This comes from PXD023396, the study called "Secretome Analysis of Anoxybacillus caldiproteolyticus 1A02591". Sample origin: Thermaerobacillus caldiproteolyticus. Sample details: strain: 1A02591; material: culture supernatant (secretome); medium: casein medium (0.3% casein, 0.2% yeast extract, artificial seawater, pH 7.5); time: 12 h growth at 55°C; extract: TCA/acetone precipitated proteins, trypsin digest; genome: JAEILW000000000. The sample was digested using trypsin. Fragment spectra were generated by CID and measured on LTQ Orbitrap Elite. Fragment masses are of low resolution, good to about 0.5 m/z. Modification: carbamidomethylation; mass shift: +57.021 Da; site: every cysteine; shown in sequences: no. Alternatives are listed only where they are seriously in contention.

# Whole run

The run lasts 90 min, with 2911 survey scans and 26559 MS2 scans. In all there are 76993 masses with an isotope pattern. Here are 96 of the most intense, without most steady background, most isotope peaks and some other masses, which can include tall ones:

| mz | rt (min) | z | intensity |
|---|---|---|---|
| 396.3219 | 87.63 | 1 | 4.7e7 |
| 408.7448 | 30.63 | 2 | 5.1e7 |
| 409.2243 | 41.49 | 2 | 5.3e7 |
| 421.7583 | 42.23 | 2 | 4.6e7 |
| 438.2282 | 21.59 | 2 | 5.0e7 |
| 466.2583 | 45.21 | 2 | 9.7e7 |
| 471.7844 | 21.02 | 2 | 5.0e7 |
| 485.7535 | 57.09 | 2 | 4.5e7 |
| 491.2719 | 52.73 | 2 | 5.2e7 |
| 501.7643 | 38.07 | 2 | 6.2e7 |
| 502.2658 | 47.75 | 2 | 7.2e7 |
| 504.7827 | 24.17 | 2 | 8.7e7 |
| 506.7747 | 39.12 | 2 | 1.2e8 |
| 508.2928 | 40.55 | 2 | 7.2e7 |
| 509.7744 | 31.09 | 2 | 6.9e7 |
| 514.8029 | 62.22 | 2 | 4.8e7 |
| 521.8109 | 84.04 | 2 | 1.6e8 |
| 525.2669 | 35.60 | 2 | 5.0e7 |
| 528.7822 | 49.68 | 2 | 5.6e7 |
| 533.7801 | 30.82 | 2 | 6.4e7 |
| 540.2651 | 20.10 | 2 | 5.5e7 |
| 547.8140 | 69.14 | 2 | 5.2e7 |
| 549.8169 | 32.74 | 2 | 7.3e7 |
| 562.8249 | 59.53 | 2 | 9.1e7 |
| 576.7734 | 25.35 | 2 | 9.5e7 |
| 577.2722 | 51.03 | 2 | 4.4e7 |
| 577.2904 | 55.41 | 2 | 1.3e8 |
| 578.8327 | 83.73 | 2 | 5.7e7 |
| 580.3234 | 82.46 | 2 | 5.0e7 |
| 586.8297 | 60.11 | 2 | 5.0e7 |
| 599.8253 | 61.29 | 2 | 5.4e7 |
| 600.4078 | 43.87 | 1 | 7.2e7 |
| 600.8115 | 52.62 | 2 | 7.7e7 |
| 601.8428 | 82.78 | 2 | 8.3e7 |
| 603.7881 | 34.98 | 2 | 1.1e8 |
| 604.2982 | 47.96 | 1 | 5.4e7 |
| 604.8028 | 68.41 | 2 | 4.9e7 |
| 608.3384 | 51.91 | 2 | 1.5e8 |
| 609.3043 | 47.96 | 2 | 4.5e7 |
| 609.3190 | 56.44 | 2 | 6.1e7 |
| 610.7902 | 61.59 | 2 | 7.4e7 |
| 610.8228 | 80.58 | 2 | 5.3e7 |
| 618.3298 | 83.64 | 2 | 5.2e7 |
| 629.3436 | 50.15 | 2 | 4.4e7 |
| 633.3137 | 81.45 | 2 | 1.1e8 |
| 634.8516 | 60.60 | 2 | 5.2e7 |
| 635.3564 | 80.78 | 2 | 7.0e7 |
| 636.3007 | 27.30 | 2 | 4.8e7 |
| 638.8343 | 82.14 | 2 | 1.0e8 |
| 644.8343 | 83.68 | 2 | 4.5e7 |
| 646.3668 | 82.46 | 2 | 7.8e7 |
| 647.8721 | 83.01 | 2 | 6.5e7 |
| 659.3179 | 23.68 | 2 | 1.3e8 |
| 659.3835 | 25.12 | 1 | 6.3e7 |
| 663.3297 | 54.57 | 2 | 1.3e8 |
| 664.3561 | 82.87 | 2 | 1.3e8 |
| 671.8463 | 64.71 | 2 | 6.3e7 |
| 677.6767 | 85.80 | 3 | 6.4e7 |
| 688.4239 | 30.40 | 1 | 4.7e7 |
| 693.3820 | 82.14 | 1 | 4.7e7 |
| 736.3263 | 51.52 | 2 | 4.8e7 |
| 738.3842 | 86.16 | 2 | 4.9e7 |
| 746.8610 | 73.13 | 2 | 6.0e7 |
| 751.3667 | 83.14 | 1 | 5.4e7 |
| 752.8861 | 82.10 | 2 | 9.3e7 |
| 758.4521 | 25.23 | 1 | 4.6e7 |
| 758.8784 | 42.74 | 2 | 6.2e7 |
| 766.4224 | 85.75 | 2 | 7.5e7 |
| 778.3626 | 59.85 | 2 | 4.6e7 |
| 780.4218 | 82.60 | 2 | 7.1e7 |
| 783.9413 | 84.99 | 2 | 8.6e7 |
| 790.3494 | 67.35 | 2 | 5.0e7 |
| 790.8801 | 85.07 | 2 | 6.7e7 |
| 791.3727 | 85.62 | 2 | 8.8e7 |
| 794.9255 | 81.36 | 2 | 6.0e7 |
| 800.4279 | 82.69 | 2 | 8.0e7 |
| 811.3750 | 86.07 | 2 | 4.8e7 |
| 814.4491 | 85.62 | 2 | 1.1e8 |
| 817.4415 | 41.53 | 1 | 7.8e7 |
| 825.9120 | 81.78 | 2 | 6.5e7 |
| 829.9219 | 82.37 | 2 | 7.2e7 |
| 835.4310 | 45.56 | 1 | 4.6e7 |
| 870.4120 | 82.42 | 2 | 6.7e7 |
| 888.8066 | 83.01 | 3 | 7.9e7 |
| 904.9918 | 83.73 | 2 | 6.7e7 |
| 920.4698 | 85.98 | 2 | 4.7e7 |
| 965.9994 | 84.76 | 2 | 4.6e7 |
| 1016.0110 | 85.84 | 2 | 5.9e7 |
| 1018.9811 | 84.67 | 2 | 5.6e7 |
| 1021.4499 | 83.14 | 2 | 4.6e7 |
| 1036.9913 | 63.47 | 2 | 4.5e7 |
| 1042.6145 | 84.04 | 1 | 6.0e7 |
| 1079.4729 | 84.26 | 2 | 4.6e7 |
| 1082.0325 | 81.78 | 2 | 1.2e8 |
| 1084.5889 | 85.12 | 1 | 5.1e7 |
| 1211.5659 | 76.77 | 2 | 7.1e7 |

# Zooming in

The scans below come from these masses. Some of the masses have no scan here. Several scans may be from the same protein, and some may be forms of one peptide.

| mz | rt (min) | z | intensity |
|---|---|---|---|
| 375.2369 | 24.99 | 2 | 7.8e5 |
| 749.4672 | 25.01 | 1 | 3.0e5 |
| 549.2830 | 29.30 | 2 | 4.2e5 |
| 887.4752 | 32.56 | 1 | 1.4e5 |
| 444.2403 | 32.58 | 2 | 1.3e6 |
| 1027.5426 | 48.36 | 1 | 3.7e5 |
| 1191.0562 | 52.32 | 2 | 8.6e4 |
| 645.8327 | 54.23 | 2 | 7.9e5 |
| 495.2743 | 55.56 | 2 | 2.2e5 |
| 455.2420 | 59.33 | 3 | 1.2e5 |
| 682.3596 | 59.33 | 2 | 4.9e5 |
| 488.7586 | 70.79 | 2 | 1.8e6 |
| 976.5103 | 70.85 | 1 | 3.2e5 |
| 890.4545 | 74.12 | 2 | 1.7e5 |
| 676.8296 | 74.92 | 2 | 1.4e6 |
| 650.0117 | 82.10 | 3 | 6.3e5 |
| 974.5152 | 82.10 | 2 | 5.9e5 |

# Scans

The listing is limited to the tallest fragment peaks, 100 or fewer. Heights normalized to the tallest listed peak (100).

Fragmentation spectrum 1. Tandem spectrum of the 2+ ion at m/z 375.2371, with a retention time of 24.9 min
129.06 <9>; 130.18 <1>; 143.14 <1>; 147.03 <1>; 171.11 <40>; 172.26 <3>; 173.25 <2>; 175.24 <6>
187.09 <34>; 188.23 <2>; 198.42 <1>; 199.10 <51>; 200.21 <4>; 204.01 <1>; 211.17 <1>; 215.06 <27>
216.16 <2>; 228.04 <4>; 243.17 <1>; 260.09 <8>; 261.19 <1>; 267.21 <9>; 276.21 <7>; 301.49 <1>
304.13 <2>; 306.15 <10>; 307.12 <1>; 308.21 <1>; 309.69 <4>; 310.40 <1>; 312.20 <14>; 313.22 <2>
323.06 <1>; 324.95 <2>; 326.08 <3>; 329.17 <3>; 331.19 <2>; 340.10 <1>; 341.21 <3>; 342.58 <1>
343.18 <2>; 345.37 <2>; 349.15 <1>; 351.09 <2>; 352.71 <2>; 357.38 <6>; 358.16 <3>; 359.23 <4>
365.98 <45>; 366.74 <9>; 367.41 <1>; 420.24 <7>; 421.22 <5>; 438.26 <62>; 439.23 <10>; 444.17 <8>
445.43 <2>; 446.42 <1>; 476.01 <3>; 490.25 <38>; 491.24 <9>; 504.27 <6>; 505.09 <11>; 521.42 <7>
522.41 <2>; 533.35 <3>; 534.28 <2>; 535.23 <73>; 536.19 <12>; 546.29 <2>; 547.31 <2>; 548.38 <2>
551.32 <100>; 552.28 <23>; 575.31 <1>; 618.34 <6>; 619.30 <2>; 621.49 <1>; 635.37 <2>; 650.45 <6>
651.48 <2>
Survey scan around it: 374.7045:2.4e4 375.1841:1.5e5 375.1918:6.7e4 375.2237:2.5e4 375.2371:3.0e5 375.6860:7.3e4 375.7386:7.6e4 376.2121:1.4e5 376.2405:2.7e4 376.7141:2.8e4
Candidates:
- VVIPHGK [very strong]
Protein: Threonine synthase (HNR31_002422, A0A7V9Z7T0, Thermaerobacillus caldiproteolyticus)
Fragment ions:
ion	m/z
y1-H2O	129.06
a2	171.11
b2	199.10
b3	312.20
y3	341.21
precursor-H2O++	365.98
y4	438.26
y4 M+1	439.23
y5	551.32
y5 M+1	552.28
y6	650.45
y6 M+1	651.48

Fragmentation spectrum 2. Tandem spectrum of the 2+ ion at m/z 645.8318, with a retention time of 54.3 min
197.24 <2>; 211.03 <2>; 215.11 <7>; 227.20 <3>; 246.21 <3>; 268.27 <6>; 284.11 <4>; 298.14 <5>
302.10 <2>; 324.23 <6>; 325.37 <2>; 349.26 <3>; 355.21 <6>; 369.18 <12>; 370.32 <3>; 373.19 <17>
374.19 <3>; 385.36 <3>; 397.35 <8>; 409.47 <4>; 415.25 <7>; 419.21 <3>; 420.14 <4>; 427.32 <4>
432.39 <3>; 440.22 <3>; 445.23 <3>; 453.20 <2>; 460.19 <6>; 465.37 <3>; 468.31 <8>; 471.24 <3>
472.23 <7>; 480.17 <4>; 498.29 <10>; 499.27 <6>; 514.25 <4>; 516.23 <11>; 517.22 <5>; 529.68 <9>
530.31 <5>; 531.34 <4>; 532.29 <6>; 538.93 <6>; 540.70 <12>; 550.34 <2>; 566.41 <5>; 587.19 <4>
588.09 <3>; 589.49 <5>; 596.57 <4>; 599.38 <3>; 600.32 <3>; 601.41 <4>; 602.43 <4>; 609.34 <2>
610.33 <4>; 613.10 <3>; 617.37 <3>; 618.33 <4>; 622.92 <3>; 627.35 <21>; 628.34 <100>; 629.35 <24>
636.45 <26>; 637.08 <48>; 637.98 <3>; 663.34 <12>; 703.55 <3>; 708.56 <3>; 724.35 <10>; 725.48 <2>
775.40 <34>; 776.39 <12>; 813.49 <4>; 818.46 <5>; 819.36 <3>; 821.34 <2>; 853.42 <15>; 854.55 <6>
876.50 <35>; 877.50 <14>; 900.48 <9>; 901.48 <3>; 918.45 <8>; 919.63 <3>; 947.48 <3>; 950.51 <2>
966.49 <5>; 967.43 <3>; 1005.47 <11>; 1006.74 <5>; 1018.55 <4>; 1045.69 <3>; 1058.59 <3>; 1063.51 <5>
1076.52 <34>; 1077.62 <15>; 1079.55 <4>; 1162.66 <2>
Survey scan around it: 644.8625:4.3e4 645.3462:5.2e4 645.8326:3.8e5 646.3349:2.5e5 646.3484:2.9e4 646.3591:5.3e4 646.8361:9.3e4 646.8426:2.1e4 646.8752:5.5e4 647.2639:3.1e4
Candidates:
- LTAETFPASPEK [very strong]
Protein: Cytochrome c oxidase subunit 3 (HNR31_000891, A0A7W0BZ47, Thermaerobacillus caldiproteolyticus)
Fragment ions:
ion	m/z
b2	215.11
y3-H2O	355.21
y3	373.19
y3 M+1	374.19
b4	415.25
y4	460.19
b5-H2O	498.29
y5-NH3	514.25
b5	516.23
b5 M+1	517.22
y6-H2O	610.33
y6	628.34
y6 M+1	629.35
precursor-H2O++	637.08
b6	663.34
y7	775.40
y7 M+1	776.39
b8-H2O	813.49
y8	876.50
y8 M+1	877.50
b9-H2O	900.48
b9-H2O M+1	901.48
b9	918.45
b9 M+1	919.63
y9	1005.47
y10-H2O	1058.59
y10	1076.52
y10 M+1	1077.62

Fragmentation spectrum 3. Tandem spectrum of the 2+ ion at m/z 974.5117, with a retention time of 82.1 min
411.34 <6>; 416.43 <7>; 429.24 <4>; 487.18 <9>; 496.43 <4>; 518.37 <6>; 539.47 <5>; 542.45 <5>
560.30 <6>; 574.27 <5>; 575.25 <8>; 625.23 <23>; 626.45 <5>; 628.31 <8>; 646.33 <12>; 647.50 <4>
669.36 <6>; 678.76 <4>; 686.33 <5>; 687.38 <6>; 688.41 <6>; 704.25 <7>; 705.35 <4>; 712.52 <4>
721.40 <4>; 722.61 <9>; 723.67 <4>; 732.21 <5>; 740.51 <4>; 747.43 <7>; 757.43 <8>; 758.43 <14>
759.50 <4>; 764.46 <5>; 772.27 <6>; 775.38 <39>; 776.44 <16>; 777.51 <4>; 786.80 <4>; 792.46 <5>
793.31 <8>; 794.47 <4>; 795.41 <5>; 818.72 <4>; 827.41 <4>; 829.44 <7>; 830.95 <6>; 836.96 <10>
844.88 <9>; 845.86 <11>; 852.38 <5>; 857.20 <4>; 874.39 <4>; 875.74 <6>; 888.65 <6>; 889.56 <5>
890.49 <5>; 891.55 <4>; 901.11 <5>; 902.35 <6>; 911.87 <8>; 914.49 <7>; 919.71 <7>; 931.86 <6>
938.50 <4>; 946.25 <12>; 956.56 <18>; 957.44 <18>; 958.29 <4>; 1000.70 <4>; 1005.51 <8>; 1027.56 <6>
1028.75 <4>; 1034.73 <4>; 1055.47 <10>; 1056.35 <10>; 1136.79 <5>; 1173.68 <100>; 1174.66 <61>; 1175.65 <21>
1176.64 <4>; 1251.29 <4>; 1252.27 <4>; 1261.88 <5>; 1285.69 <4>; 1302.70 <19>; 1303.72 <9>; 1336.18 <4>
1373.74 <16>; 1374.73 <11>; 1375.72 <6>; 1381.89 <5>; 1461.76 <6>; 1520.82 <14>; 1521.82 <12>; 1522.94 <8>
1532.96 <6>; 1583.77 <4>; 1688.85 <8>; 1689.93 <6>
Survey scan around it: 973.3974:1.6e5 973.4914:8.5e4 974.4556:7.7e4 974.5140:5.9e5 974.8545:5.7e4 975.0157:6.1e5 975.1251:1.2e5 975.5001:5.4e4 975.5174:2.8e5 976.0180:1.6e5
Candidates:
- KEGIFAEPASCASIAGVIK [very strong]
Protein: Threonine synthase (HNR31_002422, A0A7V9Z7T0, Thermaerobacillus caldiproteolyticus)
Fragment ions:
ion	m/z
b4-NH3	411.34
y4	416.43
y5	487.18
b5	575.25
b6-H2O	628.31
b6	646.33
b6 M+1	647.50
y7-H2O	669.36
y8-H2O	740.51
a7	747.43
b7-H2O	757.43
y8	758.43
y8 M+1	759.50
b7	775.38
b7 M+1	776.44
y17-H2O++	836.96
b17++	844.88
y17++	845.86
y10	1005.51
y12	1173.68
y12 M+1	1174.66
y13-NH3	1285.69
y13	1302.70
y13 M+1	1303.72
y14	1373.74
y14 M+1	1374.73
b14	1461.76
y15	1520.82
y15 M+1	1521.82
b17	1688.85
b17 M+1	1689.93

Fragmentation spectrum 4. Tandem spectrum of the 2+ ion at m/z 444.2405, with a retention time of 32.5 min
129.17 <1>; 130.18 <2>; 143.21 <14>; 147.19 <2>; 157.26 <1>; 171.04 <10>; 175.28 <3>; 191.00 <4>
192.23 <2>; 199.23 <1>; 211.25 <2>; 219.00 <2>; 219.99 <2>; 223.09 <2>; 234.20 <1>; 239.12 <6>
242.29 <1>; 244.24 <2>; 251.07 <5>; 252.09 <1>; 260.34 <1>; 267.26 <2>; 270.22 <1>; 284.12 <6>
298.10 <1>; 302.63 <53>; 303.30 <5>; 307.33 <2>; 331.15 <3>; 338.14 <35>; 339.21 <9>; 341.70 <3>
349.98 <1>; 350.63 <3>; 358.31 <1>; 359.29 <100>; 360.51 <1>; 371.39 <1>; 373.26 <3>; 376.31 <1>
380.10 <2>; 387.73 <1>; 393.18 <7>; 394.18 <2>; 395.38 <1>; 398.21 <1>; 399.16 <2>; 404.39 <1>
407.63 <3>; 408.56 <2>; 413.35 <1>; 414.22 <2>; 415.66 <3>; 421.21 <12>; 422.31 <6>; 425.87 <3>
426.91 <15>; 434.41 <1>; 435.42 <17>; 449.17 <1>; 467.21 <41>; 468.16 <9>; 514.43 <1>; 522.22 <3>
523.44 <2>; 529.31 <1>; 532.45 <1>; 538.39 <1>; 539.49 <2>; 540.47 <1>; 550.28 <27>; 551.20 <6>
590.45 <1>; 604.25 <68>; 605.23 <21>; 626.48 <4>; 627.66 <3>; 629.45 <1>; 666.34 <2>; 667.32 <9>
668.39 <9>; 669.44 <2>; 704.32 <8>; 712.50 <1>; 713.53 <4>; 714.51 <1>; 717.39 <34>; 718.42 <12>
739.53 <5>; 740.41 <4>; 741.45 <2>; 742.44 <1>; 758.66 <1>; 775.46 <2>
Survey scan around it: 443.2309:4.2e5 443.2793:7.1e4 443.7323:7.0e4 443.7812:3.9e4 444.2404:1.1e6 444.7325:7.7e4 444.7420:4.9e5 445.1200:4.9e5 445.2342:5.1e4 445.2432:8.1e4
Candidates:
- GILHEYR [very strong]
Protein: Threonine synthase (HNR31_002422, A0A7V9Z7T0, Thermaerobacillus caldiproteolyticus)
Fragment ions:
ion	m/z
a2	143.21
b2	171.04
b3	284.12
y4++	302.63
y2	338.14
y5++	359.29
a4	393.18
y6++	415.66
b4	421.21
precursor-H2O++	435.42
y3	467.21
y3 M+1	468.16
b5	550.28
b5 M+1	551.20
y4	604.25
y4 M+1	605.23
y5	717.39
y5 M+1	718.42

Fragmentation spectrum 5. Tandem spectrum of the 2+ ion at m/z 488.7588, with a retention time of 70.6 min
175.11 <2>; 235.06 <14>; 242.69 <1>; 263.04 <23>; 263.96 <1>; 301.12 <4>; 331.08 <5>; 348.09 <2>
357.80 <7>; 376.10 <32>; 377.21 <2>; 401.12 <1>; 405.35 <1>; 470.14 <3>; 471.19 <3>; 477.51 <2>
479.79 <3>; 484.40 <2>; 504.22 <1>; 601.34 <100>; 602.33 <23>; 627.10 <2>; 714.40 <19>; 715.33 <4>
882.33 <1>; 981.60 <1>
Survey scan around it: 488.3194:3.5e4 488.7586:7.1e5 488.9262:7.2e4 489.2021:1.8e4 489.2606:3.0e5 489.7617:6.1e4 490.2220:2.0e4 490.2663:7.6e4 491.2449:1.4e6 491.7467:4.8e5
Candidates:
- DFLPVTER [very strong]
Protein: Threonine synthase (HNR31_002422, A0A7V9Z7T0, Thermaerobacillus caldiproteolyticus)
Fragment ions:
ion	m/z
y1	175.11
a2	235.06
b2	263.04
y5++	301.12
y6++	357.80
b3	376.10
b3 M+1	377.21
precursor-H2O++	479.79
y5	601.34
y5 M+1	602.33
y6	714.40
y6 M+1	715.33

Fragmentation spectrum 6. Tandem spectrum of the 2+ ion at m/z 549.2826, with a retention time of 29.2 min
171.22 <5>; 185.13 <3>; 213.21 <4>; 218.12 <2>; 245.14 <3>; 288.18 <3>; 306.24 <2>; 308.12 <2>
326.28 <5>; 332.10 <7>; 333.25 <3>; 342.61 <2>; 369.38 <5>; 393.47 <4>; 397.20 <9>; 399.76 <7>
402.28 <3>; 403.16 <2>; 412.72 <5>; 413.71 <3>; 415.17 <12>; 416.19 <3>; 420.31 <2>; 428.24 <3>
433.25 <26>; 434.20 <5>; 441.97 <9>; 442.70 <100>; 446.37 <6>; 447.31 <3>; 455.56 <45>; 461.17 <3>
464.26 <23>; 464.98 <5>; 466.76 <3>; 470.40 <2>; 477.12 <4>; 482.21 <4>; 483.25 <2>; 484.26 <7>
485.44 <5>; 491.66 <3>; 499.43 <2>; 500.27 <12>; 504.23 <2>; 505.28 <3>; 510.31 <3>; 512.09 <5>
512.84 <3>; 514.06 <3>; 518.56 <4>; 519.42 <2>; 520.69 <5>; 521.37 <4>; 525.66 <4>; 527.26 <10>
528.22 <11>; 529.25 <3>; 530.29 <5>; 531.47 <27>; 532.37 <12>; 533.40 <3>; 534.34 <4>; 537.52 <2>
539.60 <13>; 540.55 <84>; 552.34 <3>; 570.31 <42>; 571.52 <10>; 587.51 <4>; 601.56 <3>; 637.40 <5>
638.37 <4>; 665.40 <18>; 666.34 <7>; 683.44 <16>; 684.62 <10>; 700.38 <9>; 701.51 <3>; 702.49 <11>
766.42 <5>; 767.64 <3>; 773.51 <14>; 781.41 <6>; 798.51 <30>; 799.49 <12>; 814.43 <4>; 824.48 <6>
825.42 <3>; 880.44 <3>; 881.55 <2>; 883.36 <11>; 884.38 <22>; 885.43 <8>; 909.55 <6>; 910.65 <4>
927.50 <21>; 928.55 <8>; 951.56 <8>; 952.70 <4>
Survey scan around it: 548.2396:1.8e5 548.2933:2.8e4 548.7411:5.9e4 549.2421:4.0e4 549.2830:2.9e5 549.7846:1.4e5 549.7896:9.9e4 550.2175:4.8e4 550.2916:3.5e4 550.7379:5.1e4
Candidates:
- GLEDIHTNAK [very strong]
Protein: RND superfamily putative drug exporter (HNR31_000497, A0A7W0BXM4, Thermaerobacillus caldiproteolyticus)
Fragment ions:
ion	m/z
b2	171.22
y2	218.12
b4-H2O	397.20
b4	415.17
y4	433.25
y4 M+1	434.20
y8++	464.26
a5	500.27
b5-H2O	510.31
b5	528.22
b5 M+1	529.25
precursor-H2O++	540.55
y5-H2O	552.34
y5	570.31
b6	665.40
y6	683.44
b7	766.42
y7-NH3	781.41
y7	798.51
y7 M+1	799.49
b8	880.44
y8	927.50
y8 M+1	928.55
b9	951.56
b9 M+1	952.70

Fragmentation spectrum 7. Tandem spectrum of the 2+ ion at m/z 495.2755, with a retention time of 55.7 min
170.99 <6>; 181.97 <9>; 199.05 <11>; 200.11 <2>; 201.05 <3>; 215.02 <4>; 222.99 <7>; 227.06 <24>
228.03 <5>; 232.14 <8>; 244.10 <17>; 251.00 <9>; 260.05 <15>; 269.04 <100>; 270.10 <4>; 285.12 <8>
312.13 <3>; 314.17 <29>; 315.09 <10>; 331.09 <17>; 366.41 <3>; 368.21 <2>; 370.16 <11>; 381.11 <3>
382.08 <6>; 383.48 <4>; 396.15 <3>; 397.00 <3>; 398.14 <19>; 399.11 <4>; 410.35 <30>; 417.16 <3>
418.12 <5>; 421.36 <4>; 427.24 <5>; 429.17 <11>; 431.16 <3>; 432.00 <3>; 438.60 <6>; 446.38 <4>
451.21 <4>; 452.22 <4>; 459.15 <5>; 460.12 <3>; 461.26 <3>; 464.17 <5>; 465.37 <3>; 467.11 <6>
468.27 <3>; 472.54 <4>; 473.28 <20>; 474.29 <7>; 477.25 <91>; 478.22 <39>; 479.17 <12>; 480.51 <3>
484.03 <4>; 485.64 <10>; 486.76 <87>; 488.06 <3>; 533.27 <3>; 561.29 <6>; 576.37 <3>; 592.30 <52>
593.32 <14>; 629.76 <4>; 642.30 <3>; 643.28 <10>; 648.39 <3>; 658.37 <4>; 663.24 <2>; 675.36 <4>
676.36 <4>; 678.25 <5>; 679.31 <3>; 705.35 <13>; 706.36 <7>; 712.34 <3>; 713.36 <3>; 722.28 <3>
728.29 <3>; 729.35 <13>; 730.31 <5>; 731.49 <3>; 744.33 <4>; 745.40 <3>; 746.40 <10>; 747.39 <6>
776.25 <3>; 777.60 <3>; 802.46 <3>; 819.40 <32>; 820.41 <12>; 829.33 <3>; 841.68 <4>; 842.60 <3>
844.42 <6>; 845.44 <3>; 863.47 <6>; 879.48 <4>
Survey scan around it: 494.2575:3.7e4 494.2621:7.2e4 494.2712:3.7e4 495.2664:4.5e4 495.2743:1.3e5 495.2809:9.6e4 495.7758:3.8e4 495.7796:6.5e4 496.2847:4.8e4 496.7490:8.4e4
Candidates:
- GLNLYNAPK [very strong]
Protein: Cytochrome c oxidase subunit 3 (HNR31_000891, A0A7W0BZ47, Thermaerobacillus caldiproteolyticus)
Fragment ions:
ion	m/z
b2	170.99
y2-NH3	227.06
y2	244.10
b3	285.12
a4	370.16
b4	398.14
b4 M+1	399.11
y7++	410.35
y4	429.17
b5	561.29
y5	592.30
y5 M+1	593.32
b6	675.36
y6	705.35
y6 M+1	706.36
b7-H2O	728.29
b7-NH3	729.35
b7-NH3 M+1	730.31
b7	746.40
b7 M+1	747.39
y7	819.40
y7 M+1	820.41

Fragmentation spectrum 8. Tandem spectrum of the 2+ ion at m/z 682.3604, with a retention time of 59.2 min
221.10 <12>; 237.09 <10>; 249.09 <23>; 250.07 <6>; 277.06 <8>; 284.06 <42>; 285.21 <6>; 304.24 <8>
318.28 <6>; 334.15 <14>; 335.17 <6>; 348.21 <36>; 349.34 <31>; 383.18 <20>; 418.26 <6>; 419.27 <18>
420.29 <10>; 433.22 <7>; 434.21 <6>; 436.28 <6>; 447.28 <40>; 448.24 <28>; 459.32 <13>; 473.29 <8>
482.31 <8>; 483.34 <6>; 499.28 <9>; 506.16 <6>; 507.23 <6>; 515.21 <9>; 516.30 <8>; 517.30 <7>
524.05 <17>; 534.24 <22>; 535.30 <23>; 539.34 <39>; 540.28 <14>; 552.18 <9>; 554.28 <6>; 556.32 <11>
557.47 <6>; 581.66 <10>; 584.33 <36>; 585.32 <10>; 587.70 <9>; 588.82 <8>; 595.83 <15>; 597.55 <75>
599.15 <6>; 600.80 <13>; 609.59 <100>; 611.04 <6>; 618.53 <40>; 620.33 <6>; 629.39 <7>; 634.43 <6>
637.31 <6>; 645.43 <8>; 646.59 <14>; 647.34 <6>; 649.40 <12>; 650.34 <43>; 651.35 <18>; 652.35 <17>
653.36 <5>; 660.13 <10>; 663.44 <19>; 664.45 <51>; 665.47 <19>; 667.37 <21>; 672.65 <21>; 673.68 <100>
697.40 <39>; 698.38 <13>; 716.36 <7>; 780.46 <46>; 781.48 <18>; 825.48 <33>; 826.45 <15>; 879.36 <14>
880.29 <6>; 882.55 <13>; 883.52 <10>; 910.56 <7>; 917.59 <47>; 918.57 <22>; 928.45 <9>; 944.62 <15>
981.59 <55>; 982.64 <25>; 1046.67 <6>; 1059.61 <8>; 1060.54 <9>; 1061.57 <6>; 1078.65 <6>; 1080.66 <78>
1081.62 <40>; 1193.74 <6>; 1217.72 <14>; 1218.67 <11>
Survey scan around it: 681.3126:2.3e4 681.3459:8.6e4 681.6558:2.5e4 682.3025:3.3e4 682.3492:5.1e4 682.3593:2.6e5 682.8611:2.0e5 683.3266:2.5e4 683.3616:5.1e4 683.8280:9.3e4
Candidates:
- AVFEHIQGVVHQ [very strong]
Protein: Threonine synthase (HNR31_002422, A0A7V9Z7T0, Thermaerobacillus caldiproteolyticus)
Fragment ions:
ion	m/z
y2	284.06
b3	318.28
y3	383.18
a4	419.27
b4	447.28
y8++	459.32
y4	482.31
y9++	524.05
y5	539.34
y5 M+1	540.28
a5	556.32
b5	584.33
b5 M+1	585.32
y10++	597.55
b11++	609.59
y6-H2O	649.40
y6	667.37
precursor-H2O++	673.68
b6	697.40
b6 M+1	698.38
y7	780.46
y7 M+1	781.48
b7	825.48
b7 M+1	826.45
b8	882.55
y8	917.59
y8 M+1	918.57
b9	981.59
b9 M+1	982.64
y9	1046.67
b10	1080.66
b10 M+1	1081.62
y10	1193.74
b11	1217.72
b11 M+1	1218.67

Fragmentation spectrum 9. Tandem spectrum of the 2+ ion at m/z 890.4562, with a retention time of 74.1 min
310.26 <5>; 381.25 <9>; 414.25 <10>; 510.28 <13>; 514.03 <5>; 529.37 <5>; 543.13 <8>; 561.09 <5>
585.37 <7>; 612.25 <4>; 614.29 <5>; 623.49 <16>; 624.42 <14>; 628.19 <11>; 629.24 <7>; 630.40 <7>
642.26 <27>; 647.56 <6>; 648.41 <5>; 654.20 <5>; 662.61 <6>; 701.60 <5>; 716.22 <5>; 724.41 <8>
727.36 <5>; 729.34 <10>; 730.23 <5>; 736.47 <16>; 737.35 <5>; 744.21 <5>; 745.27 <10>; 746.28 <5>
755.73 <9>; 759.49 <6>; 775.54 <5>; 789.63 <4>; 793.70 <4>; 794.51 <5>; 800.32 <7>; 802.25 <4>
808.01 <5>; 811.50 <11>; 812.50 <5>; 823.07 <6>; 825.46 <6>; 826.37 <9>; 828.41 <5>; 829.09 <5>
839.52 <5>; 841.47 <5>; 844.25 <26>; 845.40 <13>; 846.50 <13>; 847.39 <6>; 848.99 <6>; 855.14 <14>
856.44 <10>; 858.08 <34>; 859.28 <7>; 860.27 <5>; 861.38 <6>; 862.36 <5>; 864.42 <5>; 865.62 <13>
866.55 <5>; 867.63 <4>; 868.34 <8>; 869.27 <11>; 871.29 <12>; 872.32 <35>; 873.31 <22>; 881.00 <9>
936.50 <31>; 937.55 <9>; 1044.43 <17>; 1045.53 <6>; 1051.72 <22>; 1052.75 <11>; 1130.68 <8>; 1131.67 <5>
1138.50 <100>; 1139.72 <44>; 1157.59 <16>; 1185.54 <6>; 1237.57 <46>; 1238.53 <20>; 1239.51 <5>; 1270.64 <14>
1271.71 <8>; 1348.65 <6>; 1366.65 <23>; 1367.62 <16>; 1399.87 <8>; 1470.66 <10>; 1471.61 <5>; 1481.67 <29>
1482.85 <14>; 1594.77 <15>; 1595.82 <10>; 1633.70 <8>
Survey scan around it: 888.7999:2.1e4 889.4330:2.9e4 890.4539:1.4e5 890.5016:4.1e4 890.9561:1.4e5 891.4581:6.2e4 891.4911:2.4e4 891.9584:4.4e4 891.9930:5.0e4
Candidates:
- GKIDEVSDAEIIEAYK [very strong]
Protein: Threonine synthase (HNR31_002422, A0A7V9Z7T0, Thermaerobacillus caldiproteolyticus)
Fragment ions:
ion	m/z
y2	310.26
y3	381.25
b4	414.25
y4	510.28
b5	543.13
a6	614.29
y5	623.49
b6	642.26
b7	729.34
b7 M+1	730.23
y6	736.47
y6 M+1	737.35
b8-H2O	826.37
b8	844.25
b8 M+1	845.40
y7	865.62
y7 M+1	866.55
y8	936.50
y8 M+1	937.55
b10	1044.43
b10 M+1	1045.53
y10	1138.50
b11	1157.59
y11	1237.57
y11 M+1	1238.53
b12	1270.64
b12 M+1	1271.71
y12-H2O	1348.65
y12	1366.65
y12 M+1	1367.62
b14	1470.66
b14 M+1	1471.61
y13	1481.67
y13 M+1	1482.85
y14	1594.77
y14 M+1	1595.82
b15	1633.70

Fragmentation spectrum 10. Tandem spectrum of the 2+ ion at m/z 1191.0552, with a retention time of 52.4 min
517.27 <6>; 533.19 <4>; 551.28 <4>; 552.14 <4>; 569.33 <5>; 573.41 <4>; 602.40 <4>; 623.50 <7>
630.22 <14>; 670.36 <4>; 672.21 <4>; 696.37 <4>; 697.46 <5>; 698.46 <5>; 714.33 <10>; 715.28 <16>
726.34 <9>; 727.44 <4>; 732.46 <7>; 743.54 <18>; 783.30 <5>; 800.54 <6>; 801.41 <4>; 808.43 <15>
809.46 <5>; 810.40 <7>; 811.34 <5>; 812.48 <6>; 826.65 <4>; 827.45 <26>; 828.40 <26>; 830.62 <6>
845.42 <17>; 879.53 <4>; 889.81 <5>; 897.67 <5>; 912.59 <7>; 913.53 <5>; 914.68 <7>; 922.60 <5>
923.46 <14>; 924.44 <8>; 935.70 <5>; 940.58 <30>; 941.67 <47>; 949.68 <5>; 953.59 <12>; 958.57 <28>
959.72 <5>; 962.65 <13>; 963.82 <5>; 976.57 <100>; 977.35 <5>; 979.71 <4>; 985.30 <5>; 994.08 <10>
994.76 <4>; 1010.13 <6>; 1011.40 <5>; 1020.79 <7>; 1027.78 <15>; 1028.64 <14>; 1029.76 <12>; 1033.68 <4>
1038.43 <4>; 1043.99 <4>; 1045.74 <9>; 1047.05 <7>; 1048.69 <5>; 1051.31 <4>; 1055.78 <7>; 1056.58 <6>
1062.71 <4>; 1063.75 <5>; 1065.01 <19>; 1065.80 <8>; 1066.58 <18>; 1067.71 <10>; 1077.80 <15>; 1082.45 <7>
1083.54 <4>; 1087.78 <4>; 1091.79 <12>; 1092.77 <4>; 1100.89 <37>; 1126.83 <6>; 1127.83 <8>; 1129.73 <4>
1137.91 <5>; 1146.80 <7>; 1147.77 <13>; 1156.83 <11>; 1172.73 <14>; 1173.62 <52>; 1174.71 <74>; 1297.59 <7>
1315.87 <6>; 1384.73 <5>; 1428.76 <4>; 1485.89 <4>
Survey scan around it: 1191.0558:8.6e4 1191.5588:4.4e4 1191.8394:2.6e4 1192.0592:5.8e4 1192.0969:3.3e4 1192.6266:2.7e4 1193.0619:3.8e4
Candidates:
- AKEEGSHTIICASTGNTSAAAAAY [very strong]
Protein: Threonine synthase (HNR31_002422, A0A7V9Z7T0, Thermaerobacillus caldiproteolyticus)
Fragment ions:
ion	m/z
b6	602.40
b14++	743.54
a8	812.48
b9	953.59
b19++	958.57
y20++	962.65
b20++	994.08
b22++	1065.01
b10	1066.58
b10 M+1	1067.71
y22++ or b23-H2O++	1091.79
b23++	1100.89
b13	1384.73
y15	1428.76

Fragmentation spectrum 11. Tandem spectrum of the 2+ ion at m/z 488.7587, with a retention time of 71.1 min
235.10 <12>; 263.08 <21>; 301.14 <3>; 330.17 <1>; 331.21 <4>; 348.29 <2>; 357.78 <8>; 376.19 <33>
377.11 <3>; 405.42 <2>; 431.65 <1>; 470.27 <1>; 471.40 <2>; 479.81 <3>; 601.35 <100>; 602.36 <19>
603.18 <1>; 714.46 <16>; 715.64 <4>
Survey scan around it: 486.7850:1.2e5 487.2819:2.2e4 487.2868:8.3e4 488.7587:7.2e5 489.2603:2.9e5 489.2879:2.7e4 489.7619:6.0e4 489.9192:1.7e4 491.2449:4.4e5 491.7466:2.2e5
Same precursor as scan 5. Recurring here: scan 5's b2, b3, y5, y5++, y6 and y6++.
Candidates:
- DFLPVTER [very strong]
Protein: Threonine synthase (HNR31_002422, A0A7V9Z7T0, Thermaerobacillus caldiproteolyticus)
Fragment ions:
ion	m/z
a2	235.10
b2	263.08
y5++	301.14
y6++	357.78
b3	376.19
b3 M+1	377.11
precursor-H2O++	479.81
y5	601.35
y5 M+1	602.36
y6	714.46
y6 M+1	715.64

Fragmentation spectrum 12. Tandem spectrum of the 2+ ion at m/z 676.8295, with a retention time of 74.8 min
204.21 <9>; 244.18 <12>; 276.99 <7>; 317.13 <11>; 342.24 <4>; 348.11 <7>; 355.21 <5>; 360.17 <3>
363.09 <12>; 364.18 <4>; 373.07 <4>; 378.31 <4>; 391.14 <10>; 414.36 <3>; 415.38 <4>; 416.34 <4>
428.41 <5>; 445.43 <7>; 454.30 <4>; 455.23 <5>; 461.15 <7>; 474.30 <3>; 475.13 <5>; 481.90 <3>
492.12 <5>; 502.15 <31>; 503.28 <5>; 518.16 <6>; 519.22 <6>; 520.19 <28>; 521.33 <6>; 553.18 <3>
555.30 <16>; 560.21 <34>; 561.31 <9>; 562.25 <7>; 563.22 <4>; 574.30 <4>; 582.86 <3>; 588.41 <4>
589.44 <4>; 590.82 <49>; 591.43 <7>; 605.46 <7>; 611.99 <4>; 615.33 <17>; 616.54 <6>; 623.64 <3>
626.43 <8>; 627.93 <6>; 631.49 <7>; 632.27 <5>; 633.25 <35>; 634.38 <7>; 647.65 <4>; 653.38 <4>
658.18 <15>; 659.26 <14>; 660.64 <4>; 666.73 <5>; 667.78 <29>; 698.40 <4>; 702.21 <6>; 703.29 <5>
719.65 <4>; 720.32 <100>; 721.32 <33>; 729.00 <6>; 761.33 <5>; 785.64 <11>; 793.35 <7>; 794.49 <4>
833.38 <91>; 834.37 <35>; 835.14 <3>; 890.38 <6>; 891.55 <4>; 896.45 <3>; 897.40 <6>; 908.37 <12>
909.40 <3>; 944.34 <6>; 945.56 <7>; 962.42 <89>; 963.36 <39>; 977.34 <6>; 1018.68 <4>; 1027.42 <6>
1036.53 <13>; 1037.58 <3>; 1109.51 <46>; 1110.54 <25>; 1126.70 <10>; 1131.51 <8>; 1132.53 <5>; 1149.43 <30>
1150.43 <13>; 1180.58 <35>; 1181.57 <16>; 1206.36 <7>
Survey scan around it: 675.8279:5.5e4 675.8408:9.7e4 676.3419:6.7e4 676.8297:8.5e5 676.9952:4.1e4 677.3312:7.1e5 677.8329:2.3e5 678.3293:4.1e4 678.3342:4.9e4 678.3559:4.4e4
Candidates:
- TAAFEICDQLGK [very strong]
Protein: Threonine synthase (HNR31_002422, A0A7V9Z7T0, Thermaerobacillus caldiproteolyticus)
Fragment ions:
ion	m/z
y2	204.21
b3	244.18
y3	317.13
a4	363.09
b4-H2O	373.07
b4	391.14
a5	492.12
b5-H2O	502.15
b5-H2O M+1	503.28
b5	520.19
b5 M+1	521.33
y9++	555.30
y5	560.21
y5 M+1	561.31
y10++	590.82
b6-H2O	615.33
b6	633.25
b6 M+1	634.38
precursor-H2O++	667.78
y6-H2O	702.21
y6	720.32
y6 M+1	721.32
b7	793.35
b7 M+1	794.49
y7	833.38
y7 M+1	834.37
b8-H2O	890.38
b8-H2O M+1	891.55
b8	908.37
b8 M+1	909.40
y8-H2O	944.34
y8	962.42
y8 M+1	963.36
b9	1036.53
b9 M+1	1037.58
y9	1109.51
y9 M+1	1110.54
b10-H2O	1131.51
b10	1149.43
b10 M+1	1150.43
y10	1180.58
y10 M+1	1181.57

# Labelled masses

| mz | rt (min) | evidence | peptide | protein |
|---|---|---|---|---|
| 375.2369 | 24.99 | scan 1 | VVIPHGK | Threonine synthase (A0A7V9Z7T0) |
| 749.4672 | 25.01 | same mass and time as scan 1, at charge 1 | VVIPHGK | Threonine synthase (A0A7V9Z7T0) |
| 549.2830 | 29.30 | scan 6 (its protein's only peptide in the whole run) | GLEDIHTNAK | RND superfamily putative drug exporter (A0A7W0BXM4) (rests on one peptide) |
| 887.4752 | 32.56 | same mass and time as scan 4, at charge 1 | GILHEYR | Threonine synthase (A0A7V9Z7T0) |
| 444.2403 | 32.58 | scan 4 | GILHEYR | Threonine synthase (A0A7V9Z7T0) |
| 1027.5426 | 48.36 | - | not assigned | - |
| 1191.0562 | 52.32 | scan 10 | AKEEGSHTIICASTGNTSAAAAAY | Threonine synthase (A0A7V9Z7T0) |
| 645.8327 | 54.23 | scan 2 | LTAETFPASPEK | Cytochrome c oxidase subunit 3 (A0A7W0BZ47) |
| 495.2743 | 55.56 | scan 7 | GLNLYNAPK | Cytochrome c oxidase subunit 3 (A0A7W0BZ47) |
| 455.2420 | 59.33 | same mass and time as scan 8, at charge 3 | AVFEHIQGVVHQ | Threonine synthase (A0A7V9Z7T0) |
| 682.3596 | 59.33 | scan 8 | AVFEHIQGVVHQ | Threonine synthase (A0A7V9Z7T0) |
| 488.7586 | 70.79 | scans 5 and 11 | DFLPVTER | Threonine synthase (A0A7V9Z7T0) |
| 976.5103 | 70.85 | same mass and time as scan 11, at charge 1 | DFLPVTER | Threonine synthase (A0A7V9Z7T0) |
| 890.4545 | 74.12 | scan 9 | GKIDEVSDAEIIEAYK | Threonine synthase (A0A7V9Z7T0) |
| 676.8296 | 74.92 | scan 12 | TAAFEICDQLGK | Threonine synthase (A0A7V9Z7T0) |
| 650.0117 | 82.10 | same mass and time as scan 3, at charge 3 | KEGIFAEPASCASIAGVIK | Threonine synthase (A0A7V9Z7T0) |
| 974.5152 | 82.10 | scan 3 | KEGIFAEPASCASIAGVIK | Threonine synthase (A0A7V9Z7T0) |

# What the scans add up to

- Scans 1, 3, 4, 5, 8, 9, 10, 11 and 12: 8 peptides of Threonine synthase (HNR31_002422, A0A7V9Z7T0, Thermaerobacillus caldiproteolyticus). These scans cover residues 6-20, 72-95, 105-111, 166-177, 260-275, 280-298 and 343-354 of its 354 residues.
- Scans 2 and 7: 2 peptides of Cytochrome c oxidase subunit 3 (HNR31_000891, A0A7W0BZ47, Thermaerobacillus caldiproteolyticus). These scans cover residues 7-18 and 169-177 of its 206 residues.